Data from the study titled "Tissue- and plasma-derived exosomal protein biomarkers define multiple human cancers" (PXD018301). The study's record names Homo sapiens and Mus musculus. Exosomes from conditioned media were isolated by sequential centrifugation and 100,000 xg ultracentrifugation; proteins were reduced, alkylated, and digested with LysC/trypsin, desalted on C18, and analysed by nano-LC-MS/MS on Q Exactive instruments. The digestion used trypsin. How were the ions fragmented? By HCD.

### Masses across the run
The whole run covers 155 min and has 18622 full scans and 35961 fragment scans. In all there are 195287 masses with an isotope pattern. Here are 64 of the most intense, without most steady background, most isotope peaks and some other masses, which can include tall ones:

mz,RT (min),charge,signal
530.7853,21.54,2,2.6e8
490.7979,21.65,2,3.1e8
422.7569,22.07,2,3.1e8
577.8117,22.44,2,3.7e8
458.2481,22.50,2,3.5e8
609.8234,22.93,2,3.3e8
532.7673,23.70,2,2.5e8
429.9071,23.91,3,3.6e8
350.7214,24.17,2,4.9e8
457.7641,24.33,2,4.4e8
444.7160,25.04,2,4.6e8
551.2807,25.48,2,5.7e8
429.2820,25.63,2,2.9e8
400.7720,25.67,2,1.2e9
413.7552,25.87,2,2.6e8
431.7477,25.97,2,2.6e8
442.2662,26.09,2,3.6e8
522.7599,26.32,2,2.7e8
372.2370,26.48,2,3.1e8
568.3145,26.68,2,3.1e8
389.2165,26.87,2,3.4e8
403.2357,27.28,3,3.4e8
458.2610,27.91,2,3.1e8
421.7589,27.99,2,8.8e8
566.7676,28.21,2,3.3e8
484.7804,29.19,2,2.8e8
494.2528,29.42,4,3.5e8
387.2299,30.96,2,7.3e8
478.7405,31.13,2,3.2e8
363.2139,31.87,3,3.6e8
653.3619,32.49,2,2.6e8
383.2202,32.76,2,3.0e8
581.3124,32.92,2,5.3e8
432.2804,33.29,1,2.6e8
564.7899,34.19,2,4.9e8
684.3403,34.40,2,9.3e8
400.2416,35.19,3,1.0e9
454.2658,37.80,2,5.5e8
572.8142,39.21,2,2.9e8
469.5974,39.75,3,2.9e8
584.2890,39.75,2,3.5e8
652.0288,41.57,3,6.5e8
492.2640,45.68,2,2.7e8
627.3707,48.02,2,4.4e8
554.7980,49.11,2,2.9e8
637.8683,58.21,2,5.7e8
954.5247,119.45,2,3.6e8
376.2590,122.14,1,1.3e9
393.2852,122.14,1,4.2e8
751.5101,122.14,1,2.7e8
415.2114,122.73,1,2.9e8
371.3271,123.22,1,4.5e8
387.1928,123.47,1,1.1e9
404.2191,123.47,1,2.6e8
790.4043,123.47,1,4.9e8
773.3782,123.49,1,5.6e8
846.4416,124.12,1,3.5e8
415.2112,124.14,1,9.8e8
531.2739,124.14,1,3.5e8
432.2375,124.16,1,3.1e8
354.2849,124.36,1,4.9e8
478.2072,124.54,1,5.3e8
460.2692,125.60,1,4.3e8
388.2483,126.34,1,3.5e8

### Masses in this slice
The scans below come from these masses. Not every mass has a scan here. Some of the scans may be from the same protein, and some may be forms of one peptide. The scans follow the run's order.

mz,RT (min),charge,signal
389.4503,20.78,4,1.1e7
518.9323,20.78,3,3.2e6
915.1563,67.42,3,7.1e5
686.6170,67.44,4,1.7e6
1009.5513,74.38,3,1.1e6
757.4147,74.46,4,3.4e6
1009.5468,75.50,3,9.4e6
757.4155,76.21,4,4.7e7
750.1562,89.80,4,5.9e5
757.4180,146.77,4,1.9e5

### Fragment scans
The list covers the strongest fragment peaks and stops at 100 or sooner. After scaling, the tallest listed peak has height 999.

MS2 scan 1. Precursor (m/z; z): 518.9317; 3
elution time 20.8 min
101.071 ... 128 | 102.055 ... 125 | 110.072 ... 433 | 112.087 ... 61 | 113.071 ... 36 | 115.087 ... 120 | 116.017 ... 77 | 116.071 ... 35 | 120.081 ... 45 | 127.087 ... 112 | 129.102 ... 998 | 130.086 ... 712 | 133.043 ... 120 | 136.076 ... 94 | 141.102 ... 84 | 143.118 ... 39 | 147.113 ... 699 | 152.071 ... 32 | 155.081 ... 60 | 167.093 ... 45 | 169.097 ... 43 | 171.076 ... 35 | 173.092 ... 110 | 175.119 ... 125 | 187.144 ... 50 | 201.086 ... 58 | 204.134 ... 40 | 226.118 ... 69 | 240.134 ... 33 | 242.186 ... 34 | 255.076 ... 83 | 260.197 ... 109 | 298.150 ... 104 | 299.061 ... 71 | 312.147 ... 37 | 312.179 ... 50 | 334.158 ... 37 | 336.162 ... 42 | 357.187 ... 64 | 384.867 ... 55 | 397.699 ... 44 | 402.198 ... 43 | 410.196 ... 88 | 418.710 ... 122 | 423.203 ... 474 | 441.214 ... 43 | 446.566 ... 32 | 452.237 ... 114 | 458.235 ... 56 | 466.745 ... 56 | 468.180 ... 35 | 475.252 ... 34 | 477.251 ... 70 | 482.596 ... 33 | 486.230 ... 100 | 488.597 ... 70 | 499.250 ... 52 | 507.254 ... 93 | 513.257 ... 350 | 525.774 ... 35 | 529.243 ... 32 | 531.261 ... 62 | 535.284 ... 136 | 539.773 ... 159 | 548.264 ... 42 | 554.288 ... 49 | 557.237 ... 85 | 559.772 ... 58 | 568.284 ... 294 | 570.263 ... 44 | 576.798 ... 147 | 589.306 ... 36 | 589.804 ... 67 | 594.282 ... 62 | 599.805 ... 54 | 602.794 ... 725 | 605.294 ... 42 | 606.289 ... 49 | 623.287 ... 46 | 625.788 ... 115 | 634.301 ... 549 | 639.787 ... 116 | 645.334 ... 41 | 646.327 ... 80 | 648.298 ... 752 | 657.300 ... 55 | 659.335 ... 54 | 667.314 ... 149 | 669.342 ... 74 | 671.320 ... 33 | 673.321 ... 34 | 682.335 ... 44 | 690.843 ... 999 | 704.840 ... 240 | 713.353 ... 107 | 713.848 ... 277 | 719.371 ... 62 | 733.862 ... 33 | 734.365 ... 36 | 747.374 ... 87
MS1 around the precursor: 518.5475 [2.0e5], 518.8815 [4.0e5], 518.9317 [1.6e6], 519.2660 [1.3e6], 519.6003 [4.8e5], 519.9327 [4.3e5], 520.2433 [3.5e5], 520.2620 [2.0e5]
Matched peaks: 102.06 [imm E], 110.07 [imm H], 112.09 [imm R-NH3], 129.10 [y1-H2O], 130.09 [y1-NH3], 133.04 [imm C(cam)], 147.11 [y1], 173.09 [a2], 201.09 [b2], 242.19 [y2-H2O], 260.20 [y2], 312.15 [b5(2+)], 357.19 [b3], 410.20 [b7-NH3(2+)], 418.71 [b7(2+)], 452.24 [y11(3+)], 458.24 [y8-NH3(2+)], 475.25 [b8(2+)], 477.25 [y4], 486.23 [b4], 513.26 [precursor-NH3(3+)], 531.26 [b9-NH3(2+)], 535.28 [y9(2+)], 539.77 [b9(2+)], 559.77 [b10-NH3(2+)], 568.28 [b10(2+)], 599.81 [y10(2+)], 606.29 [y5], 623.29 [b5], 639.79 [b11-NH3(2+)], 648.30 [b11(2+)], 669.34 [y11-NH3(2+)], 704.84 [b12(2+)], 719.37 [y6], 733.86 [y12-NH3(2+)], 734.37 [y12-NH3(2+) M+1]
Peptide: AEREHGRLEGC[+57.0215]LK (prob. 99%)

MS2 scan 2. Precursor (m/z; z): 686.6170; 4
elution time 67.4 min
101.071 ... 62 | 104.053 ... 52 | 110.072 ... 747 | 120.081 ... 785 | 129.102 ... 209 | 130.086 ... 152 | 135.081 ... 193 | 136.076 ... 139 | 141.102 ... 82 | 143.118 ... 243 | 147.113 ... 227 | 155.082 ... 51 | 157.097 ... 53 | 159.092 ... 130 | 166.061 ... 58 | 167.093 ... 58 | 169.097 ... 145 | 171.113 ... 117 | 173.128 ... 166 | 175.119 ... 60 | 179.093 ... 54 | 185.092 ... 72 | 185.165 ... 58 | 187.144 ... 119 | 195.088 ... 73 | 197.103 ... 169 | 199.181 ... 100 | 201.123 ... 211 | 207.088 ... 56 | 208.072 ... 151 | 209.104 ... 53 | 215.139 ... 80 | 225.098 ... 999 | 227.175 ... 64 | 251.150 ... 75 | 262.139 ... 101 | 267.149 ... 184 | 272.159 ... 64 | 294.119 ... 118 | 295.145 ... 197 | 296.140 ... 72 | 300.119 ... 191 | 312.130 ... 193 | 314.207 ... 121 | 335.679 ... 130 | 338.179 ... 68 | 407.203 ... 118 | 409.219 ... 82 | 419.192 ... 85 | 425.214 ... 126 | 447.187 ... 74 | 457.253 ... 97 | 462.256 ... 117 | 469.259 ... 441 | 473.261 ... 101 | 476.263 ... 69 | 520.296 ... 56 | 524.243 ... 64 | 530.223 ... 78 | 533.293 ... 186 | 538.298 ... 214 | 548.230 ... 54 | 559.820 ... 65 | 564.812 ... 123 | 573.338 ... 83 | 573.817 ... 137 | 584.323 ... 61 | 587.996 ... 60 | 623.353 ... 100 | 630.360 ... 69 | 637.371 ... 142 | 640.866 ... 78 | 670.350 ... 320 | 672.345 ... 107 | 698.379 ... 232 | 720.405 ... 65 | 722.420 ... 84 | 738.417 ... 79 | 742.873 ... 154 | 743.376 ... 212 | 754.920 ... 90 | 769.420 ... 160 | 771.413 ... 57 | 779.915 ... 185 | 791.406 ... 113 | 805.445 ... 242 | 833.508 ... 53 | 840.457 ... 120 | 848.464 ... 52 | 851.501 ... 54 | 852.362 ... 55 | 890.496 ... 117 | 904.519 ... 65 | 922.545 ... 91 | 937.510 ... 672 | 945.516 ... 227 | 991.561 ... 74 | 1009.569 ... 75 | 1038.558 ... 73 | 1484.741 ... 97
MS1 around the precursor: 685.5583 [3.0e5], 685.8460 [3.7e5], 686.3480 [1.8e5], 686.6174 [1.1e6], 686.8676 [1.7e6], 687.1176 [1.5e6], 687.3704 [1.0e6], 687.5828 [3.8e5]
Matched peaks: 110.07 [imm H], 120.08 [imm F], 129.10 [y1-H2O], 130.09 [y1-NH3], 141.10 [int PA-CO], 143.12 [int AV-CO], 147.11 [y1], 157.10 [int PS-CO], 169.10 [int PA], 171.11 [int AV], 173.13 [int SL-CO], 185.09 [int PS], 187.14 [int TL-CO], 197.10 [a2], 199.18 [int LL-CO], 201.12 [int SL], 207.09 [b2-H2O], 209.10 [int HA], 215.14 [int TL], 225.10 [b2], 227.18 [int LL], 251.15 [int HL], 262.14 [y2], 267.15 [y5(2+)], 272.16 [int LAS], 294.12 [b3-H2O], 300.12 [int PSD], 312.13 [b3], 314.21 [int SLL], 335.68 [y6(2+)], 338.18 [int HSL], 407.20 [b4-H2O], 409.22 [int LASH], 425.21 [b4], 447.19 [int PSDF], 462.26 [y4], 469.26 [y9(2+)], 476.26 [int PAVHA], 533.29 [y5], 538.30 [b5], 564.81 [b11-H2O(2+)], 573.82 [b11(2+)], 630.36 [b12(2+)], 637.37 [b6], 670.35 [y6], 720.41 [b7-H2O], 738.42 [b7], 742.87 [y14(2+)], 743.38 [y14(2+) M+1], 769.42 [y7], 779.92 [b15(2+)], 840.46 [y8], 851.50 [b8], 904.52 [b9-H2O], 937.51 [y9], 991.56 [b10-H2O], 1009.57 [b10], 1038.56 [y10], 1484.74 [y14]
Peptide: SHSLLVTLASHLPSDFTPAVHASLDK (prob. 99%)

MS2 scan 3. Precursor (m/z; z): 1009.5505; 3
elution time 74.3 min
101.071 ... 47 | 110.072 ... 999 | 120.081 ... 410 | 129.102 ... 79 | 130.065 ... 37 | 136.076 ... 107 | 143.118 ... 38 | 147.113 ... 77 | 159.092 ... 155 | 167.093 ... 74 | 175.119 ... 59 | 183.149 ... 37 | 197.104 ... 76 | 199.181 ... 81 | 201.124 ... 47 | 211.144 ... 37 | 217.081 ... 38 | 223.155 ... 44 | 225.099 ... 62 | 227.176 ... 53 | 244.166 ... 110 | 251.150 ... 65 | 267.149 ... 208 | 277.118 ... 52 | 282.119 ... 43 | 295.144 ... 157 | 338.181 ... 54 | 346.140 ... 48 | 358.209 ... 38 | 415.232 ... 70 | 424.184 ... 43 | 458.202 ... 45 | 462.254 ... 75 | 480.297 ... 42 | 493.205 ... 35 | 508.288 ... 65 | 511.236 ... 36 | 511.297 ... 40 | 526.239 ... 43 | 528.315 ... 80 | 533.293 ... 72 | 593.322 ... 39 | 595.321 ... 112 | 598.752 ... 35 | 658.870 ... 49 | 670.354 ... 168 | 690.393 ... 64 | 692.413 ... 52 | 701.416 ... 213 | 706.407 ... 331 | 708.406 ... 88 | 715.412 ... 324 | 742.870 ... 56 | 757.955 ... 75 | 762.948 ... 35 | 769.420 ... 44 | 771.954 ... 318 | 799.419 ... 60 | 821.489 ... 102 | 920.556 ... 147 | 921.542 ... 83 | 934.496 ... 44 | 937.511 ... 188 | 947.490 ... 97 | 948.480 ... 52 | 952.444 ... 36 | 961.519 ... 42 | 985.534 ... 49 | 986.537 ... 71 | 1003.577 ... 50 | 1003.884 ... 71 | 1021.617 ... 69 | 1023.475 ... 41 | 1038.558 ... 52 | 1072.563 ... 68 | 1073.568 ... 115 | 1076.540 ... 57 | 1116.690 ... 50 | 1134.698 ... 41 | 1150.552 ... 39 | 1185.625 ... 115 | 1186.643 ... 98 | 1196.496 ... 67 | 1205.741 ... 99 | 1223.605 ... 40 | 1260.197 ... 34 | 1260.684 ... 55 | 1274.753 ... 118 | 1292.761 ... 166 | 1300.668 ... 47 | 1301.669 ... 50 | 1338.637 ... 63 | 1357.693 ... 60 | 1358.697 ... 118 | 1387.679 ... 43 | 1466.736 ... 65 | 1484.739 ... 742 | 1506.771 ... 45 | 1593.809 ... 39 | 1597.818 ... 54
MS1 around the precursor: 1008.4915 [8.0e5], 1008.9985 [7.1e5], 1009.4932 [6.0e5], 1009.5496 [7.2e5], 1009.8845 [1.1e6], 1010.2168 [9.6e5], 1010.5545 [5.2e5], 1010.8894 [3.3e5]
Relative to scan 2, the neutral mass is about 283.19 Da heavier. Shared peaks include scan 2's y5, y5(2+), y6, y7, y9, y10, y14 and y14(2+). Shifted by that mass: scan 2's b2 to 508.29 (b4 here), b3 to 595.32 (b5 here), b4 to 708.41 (b6 here), b5 to 821.49 (b7 here), b6 to 920.56 (b8 here).
Matched peaks: 110.07 [imm H], 120.08 [imm F], 129.10 [y1-H2O], 147.11 [y1], 183.15 [int LP-CO], 197.10 [int SH-CO], 199.18 [a2], 201.12 [int LS], 211.14 [int LP], 223.16 [int HL-CO], 225.10 [int SH], 227.18 [b2], 251.15 [int HL], 267.15 [y5(2+)], 282.12 [int SH[+57.0215]], 338.18 [int SHL], 462.25 [y4], 480.30 [a4], 508.29 [b4], 533.29 [y5], 593.32 [y11(2+)], 595.32 [b5], 670.35 [y6], 690.39 [b6-H2O], 706.41 [b13-H2O(2+)], 708.41 [b6], 715.41 [b13(2+)], 742.87 [y14(2+)], 762.95 [b14-H2O(2+)], 769.42 [y7], 771.95 [b14(2+)], 799.42 [y15(2+)], 821.49 [b7], 920.56 [b8], 937.51 [y9], 1003.88 [precursor-NH3(3+)], 1021.62 [b9], 1038.56 [y10], 1116.69 [b10-H2O], 1134.70 [b10], 1185.63 [y11], 1205.74 [b11], 1260.20 [y24(2+)], 1274.75 [b12-H2O], 1292.76 [b12], 1300.67 [y12], 1301.67 [y12 M+1], 1387.68 [y13], 1466.74 [y14-H2O], 1484.74 [y14], 1597.82 [y15]
Peptide: LLSH[+57.0215]SLLVTLASHLPSDFTPAVHASLDK (prob. 70%); or [+57.0215]-LLSHSLLVTLASHLPSDFTPAVHASLDK (prob. 5%)
Too few site-determining ions to place the modification firmly.

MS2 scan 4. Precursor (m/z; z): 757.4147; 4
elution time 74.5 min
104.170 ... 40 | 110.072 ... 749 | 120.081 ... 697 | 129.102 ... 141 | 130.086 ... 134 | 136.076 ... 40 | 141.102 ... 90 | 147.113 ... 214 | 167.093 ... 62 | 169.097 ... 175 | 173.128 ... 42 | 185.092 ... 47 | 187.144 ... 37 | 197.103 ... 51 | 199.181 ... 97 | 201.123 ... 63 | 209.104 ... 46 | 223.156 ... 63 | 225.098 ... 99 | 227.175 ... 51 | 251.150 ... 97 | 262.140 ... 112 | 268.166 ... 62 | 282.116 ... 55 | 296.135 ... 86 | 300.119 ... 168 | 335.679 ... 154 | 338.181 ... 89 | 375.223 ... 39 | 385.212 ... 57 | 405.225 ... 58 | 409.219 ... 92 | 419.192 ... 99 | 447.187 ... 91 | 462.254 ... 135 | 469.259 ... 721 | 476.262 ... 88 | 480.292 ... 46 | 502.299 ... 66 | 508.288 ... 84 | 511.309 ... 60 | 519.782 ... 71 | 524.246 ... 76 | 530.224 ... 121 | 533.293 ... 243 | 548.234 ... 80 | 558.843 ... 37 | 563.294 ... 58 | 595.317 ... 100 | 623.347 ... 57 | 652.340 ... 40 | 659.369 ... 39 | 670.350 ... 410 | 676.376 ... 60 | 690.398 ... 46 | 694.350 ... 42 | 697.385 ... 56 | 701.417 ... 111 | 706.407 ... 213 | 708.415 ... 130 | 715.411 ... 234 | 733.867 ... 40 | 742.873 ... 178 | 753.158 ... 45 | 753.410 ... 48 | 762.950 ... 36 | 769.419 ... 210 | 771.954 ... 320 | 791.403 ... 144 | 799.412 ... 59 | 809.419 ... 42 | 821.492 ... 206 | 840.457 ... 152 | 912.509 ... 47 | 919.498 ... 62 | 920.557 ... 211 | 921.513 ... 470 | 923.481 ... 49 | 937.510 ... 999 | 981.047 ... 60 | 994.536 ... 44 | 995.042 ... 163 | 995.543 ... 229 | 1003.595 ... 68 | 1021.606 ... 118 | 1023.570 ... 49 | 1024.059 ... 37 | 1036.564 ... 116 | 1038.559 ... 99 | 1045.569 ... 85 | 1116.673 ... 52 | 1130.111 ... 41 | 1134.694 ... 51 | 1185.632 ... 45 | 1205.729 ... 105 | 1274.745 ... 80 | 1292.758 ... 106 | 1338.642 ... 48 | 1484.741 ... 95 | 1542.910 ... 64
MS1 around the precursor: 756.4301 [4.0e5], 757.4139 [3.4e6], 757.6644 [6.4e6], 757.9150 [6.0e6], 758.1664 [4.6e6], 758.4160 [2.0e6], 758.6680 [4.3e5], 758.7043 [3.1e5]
Compared with scan 2, this peptide measures about 283.19 Da heavier. Shared peaks include scan 2's y6(2+), y7, y8, y9, y9(2+), y10, y14 and y14(2+). Shifted by that mass: scan 2's b2 to 508.29 (b4 here), b3 to 595.32 (b5 here), b5 to 821.49 (b7 here), b6 to 920.56 (b8 here), b7 to 1021.61 (b9 here).
Matched peaks: 110.07 [imm H], 120.08 [imm F], 129.10 [y1-H2O], 130.09 [y1-NH3], 141.10 [int PA-CO], 147.11 [y1], 169.10 [int PA], 173.13 [int LS-CO], 185.09 [int PS], 197.10 [int SH-CO], 199.18 [a2], 201.12 [int LS], 209.10 [int HA], 223.16 [int HL-CO], 225.10 [int SH], 227.18 [b2], 251.15 [int HL], 262.14 [y2], 268.17 [int PAV], 296.14 [int ASH], 300.12 [int PSD], 335.68 [y6(2+)], 338.18 [int SHL], 375.22 [y3], 385.21 [y7(2+)], 405.23 [int PAVH], 409.22 [int LASH], 447.19 [int PSDF], 462.25 [y4], 469.26 [y9(2+)], 476.26 [int PAVHA], 480.29 [a4], 502.30 [b9-H2O(2+)], 508.29 [b4], 511.31 [b9(2+)], 519.78 [y10(2+)], 533.29 [y5], 548.23 [int PSDFT], 558.84 [b10-H2O(2+)], 563.29 [int PAVHAS], 595.32 [b5], 652.34 [y6-H2O], 670.35 [y6], 690.40 [b6-H2O], 694.35 [y13(2+)], 697.39 [b19(3+)], 706.41 [b13-H2O(2+)], 715.41 [b13(2+)], 733.87 [y14-H2O(2+)], 742.87 [y14(2+)], 753.16 [precursor-NH3(4+)], 753.41 [b21(3+)], 762.95 [b14-H2O(2+)], 769.42 [y7], 771.95 [b14(2+)], 799.41 [y15(2+)], 821.49 [b7], 840.46 [y8], 912.51 [b17-H2O(2+)], 919.50 [y9-H2O], 920.56 [b8], 921.51 [b17(2+)], 937.51 [y9], 995.04 [b18(2+)], 995.54 [b18(2+) M+1], 1003.60 [b9-H2O], 1021.61 [b9], 1036.56 [b19-H2O(2+)], 1038.56 [y10], 1045.57 [b19(2+)], 1116.67 [b10-H2O], 1134.69 [b10], 1185.63 [y11], 1205.73 [b11], 1274.75 [b12-H2O], 1292.76 [b12], 1484.74 [y14], 1542.91 [b14]
Peptide: LLSH[+57.0215]SLLVTLASHLPSDFTPAVHASLDK (prob. 60%); or [+57.0215]-LLSHSLLVTLASHLPSDFTPAVHASLDK (prob. 10%)
Too few site-determining ions to place the modification firmly.

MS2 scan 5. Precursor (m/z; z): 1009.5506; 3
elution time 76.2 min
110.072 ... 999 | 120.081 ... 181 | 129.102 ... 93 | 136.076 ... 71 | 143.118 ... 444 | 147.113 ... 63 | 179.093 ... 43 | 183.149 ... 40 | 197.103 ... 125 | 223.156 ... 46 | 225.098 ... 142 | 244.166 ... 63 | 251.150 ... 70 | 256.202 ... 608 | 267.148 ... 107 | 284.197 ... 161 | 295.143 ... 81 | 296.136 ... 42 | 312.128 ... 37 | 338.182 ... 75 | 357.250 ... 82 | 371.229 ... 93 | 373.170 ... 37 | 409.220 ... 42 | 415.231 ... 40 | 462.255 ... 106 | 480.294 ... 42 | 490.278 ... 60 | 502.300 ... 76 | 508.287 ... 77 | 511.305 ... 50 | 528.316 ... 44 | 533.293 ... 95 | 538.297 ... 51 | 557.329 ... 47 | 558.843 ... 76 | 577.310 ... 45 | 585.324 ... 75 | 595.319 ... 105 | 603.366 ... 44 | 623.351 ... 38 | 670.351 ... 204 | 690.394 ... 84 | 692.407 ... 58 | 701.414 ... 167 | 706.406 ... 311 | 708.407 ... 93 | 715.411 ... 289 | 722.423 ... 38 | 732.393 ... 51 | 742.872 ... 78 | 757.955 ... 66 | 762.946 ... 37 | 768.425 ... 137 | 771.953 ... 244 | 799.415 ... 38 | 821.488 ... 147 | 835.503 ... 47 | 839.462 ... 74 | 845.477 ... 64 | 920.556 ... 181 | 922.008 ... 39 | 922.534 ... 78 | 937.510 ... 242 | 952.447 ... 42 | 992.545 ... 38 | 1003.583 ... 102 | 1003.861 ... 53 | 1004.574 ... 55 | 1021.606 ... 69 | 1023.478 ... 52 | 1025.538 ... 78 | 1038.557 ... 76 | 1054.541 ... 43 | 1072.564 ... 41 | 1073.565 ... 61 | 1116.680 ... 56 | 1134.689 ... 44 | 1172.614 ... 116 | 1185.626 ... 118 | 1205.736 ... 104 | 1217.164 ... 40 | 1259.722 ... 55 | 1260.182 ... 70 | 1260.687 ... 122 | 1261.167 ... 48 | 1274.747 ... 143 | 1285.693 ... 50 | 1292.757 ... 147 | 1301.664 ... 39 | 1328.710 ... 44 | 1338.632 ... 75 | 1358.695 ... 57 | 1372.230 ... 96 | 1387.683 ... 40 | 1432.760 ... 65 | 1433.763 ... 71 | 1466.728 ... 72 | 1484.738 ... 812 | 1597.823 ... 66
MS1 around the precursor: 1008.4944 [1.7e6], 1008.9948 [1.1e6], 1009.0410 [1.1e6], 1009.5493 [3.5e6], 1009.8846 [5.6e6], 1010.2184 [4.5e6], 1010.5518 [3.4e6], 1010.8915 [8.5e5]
Relative to scan 2, the neutral mass is about 283.19 Da heavier. Shared peaks include scan 2's y4, y5, y5(2+), y6, y9, y10, y14 and y14(2+). Shifted by that mass: scan 2's b2 to 508.29 (b4 here), b3 to 595.32 (b5 here), b4 to 708.41 (b6 here), b5 to 821.49 (b7 here), b6 to 920.56 (b8 here).
Matched peaks: 110.07 [imm H], 120.08 [imm F], 129.10 [y1-H2O], 143.12 [a1], 147.11 [y1], 197.10 [int SH-CO], 223.16 [int HL-CO], 225.10 [int SH], 251.15 [int HL], 256.20 [a2], 267.15 [y5(2+)], 284.20 [b2], 296.14 [int ASH], 312.13 [int SHS], 338.18 [int LSH], 371.23 [b3], 409.22 [int LASH], 462.26 [y4], 480.29 [a4], 490.28 [b4-H2O], 502.30 [b9-H2O(2+)], 508.29 [b4], 511.31 [b9(2+)], 533.29 [y5], 558.84 [b10-H2O(2+)], 577.31 [b5-H2O], 595.32 [b5], 603.37 [b11(2+)], 670.35 [y6], 690.39 [b6-H2O], 706.41 [b13-H2O(2+)], 708.41 [b6], 715.41 [b13(2+)], 742.87 [y14(2+)], 762.95 [b14-H2O(2+)], 771.95 [b14(2+)], 799.42 [y15(2+)], 821.49 [b7], 920.56 [b8], 937.51 [y9], 1021.61 [b9], 1038.56 [y10], 1116.68 [b10-H2O], 1134.69 [b10], 1185.63 [y11], 1205.74 [b11], 1260.18 [y24(2+)], 1260.69 [y24(2+) M+1], 1274.75 [b12-H2O], 1292.76 [b12], 1328.71 [y25(2+)], 1372.23 [y26(2+)], 1387.68 [y13], 1466.73 [y14-H2O], 1484.74 [y14], 1597.82 [y15]
Peptide: [+57.0215]-LLSHSLLVTLASHLPSDFTPAVHASLDK (prob. 65%)

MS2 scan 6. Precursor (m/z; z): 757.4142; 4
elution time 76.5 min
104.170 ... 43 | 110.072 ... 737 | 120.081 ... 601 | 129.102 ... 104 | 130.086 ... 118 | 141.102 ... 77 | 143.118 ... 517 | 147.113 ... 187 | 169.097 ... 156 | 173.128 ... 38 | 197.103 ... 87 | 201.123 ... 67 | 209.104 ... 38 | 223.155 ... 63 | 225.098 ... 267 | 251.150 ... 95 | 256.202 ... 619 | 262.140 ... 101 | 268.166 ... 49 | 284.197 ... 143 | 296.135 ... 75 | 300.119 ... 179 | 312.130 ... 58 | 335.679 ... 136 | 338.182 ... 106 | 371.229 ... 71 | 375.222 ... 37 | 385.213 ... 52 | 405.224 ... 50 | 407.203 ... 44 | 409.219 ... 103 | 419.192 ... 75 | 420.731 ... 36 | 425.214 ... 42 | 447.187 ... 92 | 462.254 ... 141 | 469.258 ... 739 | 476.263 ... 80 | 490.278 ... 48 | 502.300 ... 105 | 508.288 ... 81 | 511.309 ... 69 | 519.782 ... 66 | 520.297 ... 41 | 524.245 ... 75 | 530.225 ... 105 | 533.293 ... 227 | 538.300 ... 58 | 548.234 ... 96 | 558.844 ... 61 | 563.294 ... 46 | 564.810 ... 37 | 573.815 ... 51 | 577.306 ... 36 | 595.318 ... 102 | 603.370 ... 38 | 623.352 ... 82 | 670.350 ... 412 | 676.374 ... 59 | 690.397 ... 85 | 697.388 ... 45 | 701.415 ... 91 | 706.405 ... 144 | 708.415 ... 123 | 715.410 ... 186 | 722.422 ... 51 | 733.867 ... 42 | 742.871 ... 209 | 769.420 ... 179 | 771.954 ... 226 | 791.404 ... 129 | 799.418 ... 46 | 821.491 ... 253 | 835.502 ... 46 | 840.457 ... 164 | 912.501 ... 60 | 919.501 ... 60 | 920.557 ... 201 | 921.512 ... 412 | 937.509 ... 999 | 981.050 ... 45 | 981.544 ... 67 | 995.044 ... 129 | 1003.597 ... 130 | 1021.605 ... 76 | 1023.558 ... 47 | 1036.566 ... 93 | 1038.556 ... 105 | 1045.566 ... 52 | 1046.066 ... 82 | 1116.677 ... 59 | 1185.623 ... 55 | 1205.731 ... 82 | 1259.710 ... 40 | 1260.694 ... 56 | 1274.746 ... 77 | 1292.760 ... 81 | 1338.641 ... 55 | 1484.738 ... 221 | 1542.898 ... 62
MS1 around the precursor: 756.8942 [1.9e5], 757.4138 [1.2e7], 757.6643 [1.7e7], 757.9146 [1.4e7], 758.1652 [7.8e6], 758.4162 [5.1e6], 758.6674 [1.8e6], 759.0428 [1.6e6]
Relative to scan 2, the neutral mass is about 283.19 Da heavier. Recurring here: scan 2's y6(2+), y7, y8, y9, y9(2+), y10, y14 and y14(2+). Shifted by that mass: scan 2's b2 to 508.29 (b4 here), b3 to 595.32 (b5 here), b5 to 821.49 (b7 here), b6 to 920.56 (b8 here), b7 to 1021.61 (b9 here).
Matched peaks: 110.07 [imm H], 120.08 [imm F], 129.10 [y1-H2O], 130.09 [y1-NH3], 141.10 [int PA-CO], 143.12 [a1], 147.11 [y1], 169.10 [int PA], 173.13 [int LS-CO], 197.10 [int SH-CO], 201.12 [int LS], 209.10 [int HA], 223.16 [int HL-CO], 225.10 [int SH], 251.15 [int HL], 256.20 [a2], 262.14 [y2], 268.17 [int PAV], 284.20 [b2], 296.14 [int ASH], 300.12 [int PSD], 312.13 [int SHS], 335.68 [y6(2+)], 338.18 [int LSH], 371.23 [b3], 375.22 [y3], 385.21 [y7(2+)], 405.22 [int PAVH], 409.22 [int LASH], 420.73 [y8(2+)], 425.21 [int LSHS], 447.19 [int PSDF], 462.25 [y4], 469.26 [y9(2+)], 476.26 [int PAVHA], 490.28 [b4-H2O], 502.30 [b9-H2O(2+)], 508.29 [b4], 511.31 [b9(2+)], 519.78 [y10(2+)], 533.29 [y5], 548.23 [int PSDFT], 558.84 [b10-H2O(2+)], 563.29 [int PAVHAS], 577.31 [b5-H2O], 595.32 [b5], 603.37 [b11(2+)], 670.35 [y6], 690.40 [b6-H2O], 706.41 [b13-H2O(2+)], 715.41 [b13(2+)], 733.87 [y14-H2O(2+)], 742.87 [y14(2+)], 769.42 [y7], 771.95 [b14(2+)], 799.42 [y15(2+)], 821.49 [b7], 840.46 [y8], 912.50 [b17-H2O(2+)], 919.50 [y9-H2O], 920.56 [b8], 921.51 [b17(2+)], 937.51 [y9], 995.04 [b18(2+)], 1003.60 [b9-H2O], 1021.61 [b9], 1036.57 [b19-H2O(2+)], 1038.56 [y10], 1045.57 [b19(2+)], 1046.07 [b19(2+) M+1], 1116.68 [b10-H2O], 1185.62 [y11], 1205.73 [b11], 1274.75 [b12-H2O], 1292.76 [b12], 1484.74 [y14], 1542.90 [b14]
Peptide: [+57.0215]-LLSHSLLVTLASHLPSDFTPAVHASLDK (prob. 70%)

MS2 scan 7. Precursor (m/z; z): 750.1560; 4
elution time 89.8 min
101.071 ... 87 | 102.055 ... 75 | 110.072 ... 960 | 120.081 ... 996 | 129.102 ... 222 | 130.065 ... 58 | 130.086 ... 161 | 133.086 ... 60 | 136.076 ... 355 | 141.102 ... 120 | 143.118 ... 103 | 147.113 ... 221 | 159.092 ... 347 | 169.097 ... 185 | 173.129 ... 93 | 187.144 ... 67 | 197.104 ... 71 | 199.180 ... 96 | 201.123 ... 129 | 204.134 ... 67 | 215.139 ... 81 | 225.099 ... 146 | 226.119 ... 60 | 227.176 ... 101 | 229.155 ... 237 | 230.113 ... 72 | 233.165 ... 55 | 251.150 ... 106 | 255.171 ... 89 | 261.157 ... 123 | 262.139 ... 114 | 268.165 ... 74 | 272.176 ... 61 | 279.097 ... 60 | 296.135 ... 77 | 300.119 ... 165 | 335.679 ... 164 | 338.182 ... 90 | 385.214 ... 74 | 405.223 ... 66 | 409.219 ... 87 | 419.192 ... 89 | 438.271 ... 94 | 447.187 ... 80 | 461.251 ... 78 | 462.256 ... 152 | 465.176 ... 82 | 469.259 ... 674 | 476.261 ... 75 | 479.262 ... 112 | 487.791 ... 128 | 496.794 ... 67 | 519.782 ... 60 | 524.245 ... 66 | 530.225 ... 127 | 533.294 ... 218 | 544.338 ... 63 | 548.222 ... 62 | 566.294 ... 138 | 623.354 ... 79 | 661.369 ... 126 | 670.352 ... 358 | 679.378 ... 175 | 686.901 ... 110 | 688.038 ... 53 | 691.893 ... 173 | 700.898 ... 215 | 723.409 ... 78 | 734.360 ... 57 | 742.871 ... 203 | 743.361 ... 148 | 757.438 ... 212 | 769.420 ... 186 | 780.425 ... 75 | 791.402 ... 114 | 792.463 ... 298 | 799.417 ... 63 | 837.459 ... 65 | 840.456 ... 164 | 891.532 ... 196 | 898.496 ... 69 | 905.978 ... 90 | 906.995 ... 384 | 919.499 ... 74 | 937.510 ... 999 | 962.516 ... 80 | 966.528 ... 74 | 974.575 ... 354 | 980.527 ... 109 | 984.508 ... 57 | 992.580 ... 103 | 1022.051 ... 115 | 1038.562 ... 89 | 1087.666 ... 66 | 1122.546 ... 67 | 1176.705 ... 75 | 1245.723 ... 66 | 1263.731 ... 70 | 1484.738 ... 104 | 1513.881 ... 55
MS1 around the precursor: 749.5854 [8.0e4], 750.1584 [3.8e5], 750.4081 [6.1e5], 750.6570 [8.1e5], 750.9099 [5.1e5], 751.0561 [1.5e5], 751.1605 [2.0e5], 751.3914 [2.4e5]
Against scan 2, this peptide measures about 254.16 Da heavier. Shared peaks include scan 2's y6(2+), y7, y8, y9, y9(2+), y10, y14 and y14(2+). Shifted by that mass: that scan's b2 to 479.26 (b4 here), b3 to 566.29 (b5 here), b4 to 679.38 (b6 here), b5 to 792.46 (b7 here), b6 to 891.53 (b8 here).
Matched peaks: 110.07 [imm H], 120.08 [imm F], 129.10 [y1-H2O], 130.09 [y1-NH3], 141.10 [int PA-CO], 147.11 [y1], 169.10 [int PA], 173.13 [int LS-CO], 187.14 [int TL-CO], 197.10 [int SH-CO], 201.12 [int LS], 215.14 [int TL], 225.10 [int SH], 227.18 [a2], 251.15 [int HL], 255.17 [b2], 262.14 [y2], 268.17 [int PAV], 296.14 [int ASH], 300.12 [int PSD], 335.68 [y6(2+)], 338.18 [int LSH], 385.21 [y7(2+)], 405.22 [int PAVH], 409.22 [int LASH], 447.19 [int PSDF], 461.25 [b4-H2O], 462.26 [y4], 469.26 [y9(2+)], 476.26 [int PAVHA], 479.26 [b4], 487.79 [b9-H2O(2+)], 496.79 [b9(2+)], 519.78 [y10(2+)], 533.29 [y5], 566.29 [b5], 661.37 [b6-H2O], 670.35 [y6], 679.38 [b6], 691.89 [b13-H2O(2+)], 700.90 [b13(2+)], 734.36 [y14-NH3(2+)], 742.87 [y14(2+)], 757.44 [b14(2+)], 769.42 [y7], 792.46 [b7], 799.42 [y15(2+)], 840.46 [y8], 891.53 [b8], 907.00 [b17(2+)], 919.50 [y9-H2O], 937.51 [y9], 974.58 [b9-H2O], 980.53 [b18(2+)], 992.58 [b9], 1022.05 [b19-H2O(2+)], 1038.56 [y10], 1176.71 [b11], 1245.72 [b12-H2O], 1263.73 [b12], 1484.74 [y14], 1513.88 [b14]
Peptide: [+27.9949]-LLSHSLLVTLASHLPSDFTPAVHASLDK (prob. 50%); or LLS[+27.9949]HSLLVTLASHLPSDFTPAVHASLDK (prob. 35%)
Too few site-determining ions to place the modification firmly.

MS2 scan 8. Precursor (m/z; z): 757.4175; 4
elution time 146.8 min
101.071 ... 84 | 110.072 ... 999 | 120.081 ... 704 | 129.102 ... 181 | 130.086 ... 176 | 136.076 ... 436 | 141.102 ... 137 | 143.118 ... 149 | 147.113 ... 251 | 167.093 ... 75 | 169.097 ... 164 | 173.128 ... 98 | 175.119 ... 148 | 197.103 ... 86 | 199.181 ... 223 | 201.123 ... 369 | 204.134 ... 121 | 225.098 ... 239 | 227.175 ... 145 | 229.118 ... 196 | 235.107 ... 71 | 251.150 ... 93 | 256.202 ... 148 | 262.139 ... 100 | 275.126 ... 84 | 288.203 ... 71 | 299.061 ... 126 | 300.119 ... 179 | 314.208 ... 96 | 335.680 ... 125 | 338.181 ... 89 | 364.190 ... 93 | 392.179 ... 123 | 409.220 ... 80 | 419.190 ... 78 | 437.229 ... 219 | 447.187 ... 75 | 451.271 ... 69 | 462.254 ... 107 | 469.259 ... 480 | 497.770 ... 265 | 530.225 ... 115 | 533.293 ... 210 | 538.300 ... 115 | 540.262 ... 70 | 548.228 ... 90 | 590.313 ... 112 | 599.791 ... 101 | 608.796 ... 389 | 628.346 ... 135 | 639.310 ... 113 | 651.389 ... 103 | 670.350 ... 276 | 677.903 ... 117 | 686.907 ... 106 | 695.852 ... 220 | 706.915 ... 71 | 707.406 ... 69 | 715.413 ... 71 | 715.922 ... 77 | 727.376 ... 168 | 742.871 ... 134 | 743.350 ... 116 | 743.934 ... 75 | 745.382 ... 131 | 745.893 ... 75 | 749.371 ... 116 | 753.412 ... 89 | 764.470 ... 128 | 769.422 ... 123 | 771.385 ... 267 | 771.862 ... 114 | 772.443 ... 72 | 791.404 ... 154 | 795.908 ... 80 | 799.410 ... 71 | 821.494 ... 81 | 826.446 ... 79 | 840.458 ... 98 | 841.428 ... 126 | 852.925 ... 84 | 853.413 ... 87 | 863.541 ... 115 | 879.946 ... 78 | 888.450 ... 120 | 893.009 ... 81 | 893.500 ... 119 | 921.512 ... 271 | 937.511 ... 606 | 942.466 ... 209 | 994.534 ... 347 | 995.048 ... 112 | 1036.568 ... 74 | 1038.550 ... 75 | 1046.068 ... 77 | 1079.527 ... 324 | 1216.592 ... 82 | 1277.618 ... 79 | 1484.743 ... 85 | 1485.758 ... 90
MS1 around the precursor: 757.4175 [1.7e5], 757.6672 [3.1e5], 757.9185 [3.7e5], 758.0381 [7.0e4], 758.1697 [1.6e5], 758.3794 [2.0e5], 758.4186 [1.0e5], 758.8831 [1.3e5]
Relative to scan 2, the neutral mass is about 283.20 Da heavier. Recurring here: that scan's y6(2+), y7, y8, y9, y9(2+), y10, y14 and y14(2+). Shifted by that mass, divided by the ion's charge: that scan's b11(2+) to 715.41 (b13(2+) here), b15(2+) to 921.51 (b17(2+) here).
Matched peaks: 110.07 [imm H], 120.08 [imm F], 129.10 [y1-H2O], 130.09 [y1-NH3], 147.11 [y1], 199.18 [a2], 227.18 [b2], 262.14 [y2], 300.12 [int PSD], 314.21 [b3], 335.68 [y6(2+)], 338.18 [int LSH], 409.22 [int HASL], 447.19 [int PSDF], 451.27 [b4], 462.25 [y4], 469.26 [y9(2+)], 533.29 [y5], 538.30 [b5], 651.39 [b6], 670.35 [y6], 715.41 [b13(2+)], 715.92 [b13(2+) M+1], 742.87 [y14(2+)], 753.41 [b21(3+)], 764.47 [b7], 769.42 [y7], 799.41 [y15(2+)], 840.46 [y8], 863.54 [b8], 921.51 [b17(2+)], 937.51 [y9], 995.05 [b18(2+)], 1036.57 [b19-H2O(2+)], 1038.55 [y10], 1484.74 [y14], 1485.76 [y14 M+1]
Peptide: LLSHSLLVTLASH[+57.0215]LPSDFTPAVHASLDK (prob. 70%)

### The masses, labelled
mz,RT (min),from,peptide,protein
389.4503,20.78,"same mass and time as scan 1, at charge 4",AEREHGRLEGC[+57.0215]LK,CLEC11A
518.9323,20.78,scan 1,AEREHGRLEGC[+57.0215]LK,CLEC11A
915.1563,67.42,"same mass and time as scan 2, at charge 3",SHSLLVTLASHLPSDFTPAVHASLDK,"HBA of Bos taurus (or a close relative), a contaminant"
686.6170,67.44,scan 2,SHSLLVTLASHLPSDFTPAVHASLDK,"HBA of Bos taurus (or a close relative), a contaminant"
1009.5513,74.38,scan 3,LLSH[+57.0215]SLLVTLASHLPSDFTPAVHASLDK (uncertain),"HBA of Bos taurus (or a close relative), a contaminant, if the peptide is right"
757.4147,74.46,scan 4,LLSH[+57.0215]SLLVTLASHLPSDFTPAVHASLDK (uncertain),"HBA of Bos taurus (or a close relative), a contaminant, if the peptide is right"
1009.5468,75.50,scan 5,[+57.0215]-LLSHSLLVTLASHLPSDFTPAVHASLDK (uncertain),"HBA of Bos taurus (or a close relative), a contaminant, if the peptide is right"
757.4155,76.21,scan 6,[+57.0215]-LLSHSLLVTLASHLPSDFTPAVHASLDK (uncertain),"HBA of Bos taurus (or a close relative), a contaminant, if the peptide is right"
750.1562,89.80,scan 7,[+27.9949]-LLSHSLLVTLASHLPSDFTPAVHASLDK (site uncertain),"HBA of Bos taurus (or a close relative), a contaminant"
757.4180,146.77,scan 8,LLSHSLLVTLASH[+57.0215]LPSDFTPAVHASLDK (uncertain),"HBA of Bos taurus (or a close relative), a contaminant, if the peptide is right"

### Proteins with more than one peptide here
- Scans 2 and 7: 2 peptides of Hemoglobin subunit alpha (HBA, P01966, Bos taurus), a common contaminant. These scans cover residues 101-128 of its 142 residues. Scans 3, 4, 5, 6 and 8 may belong here too.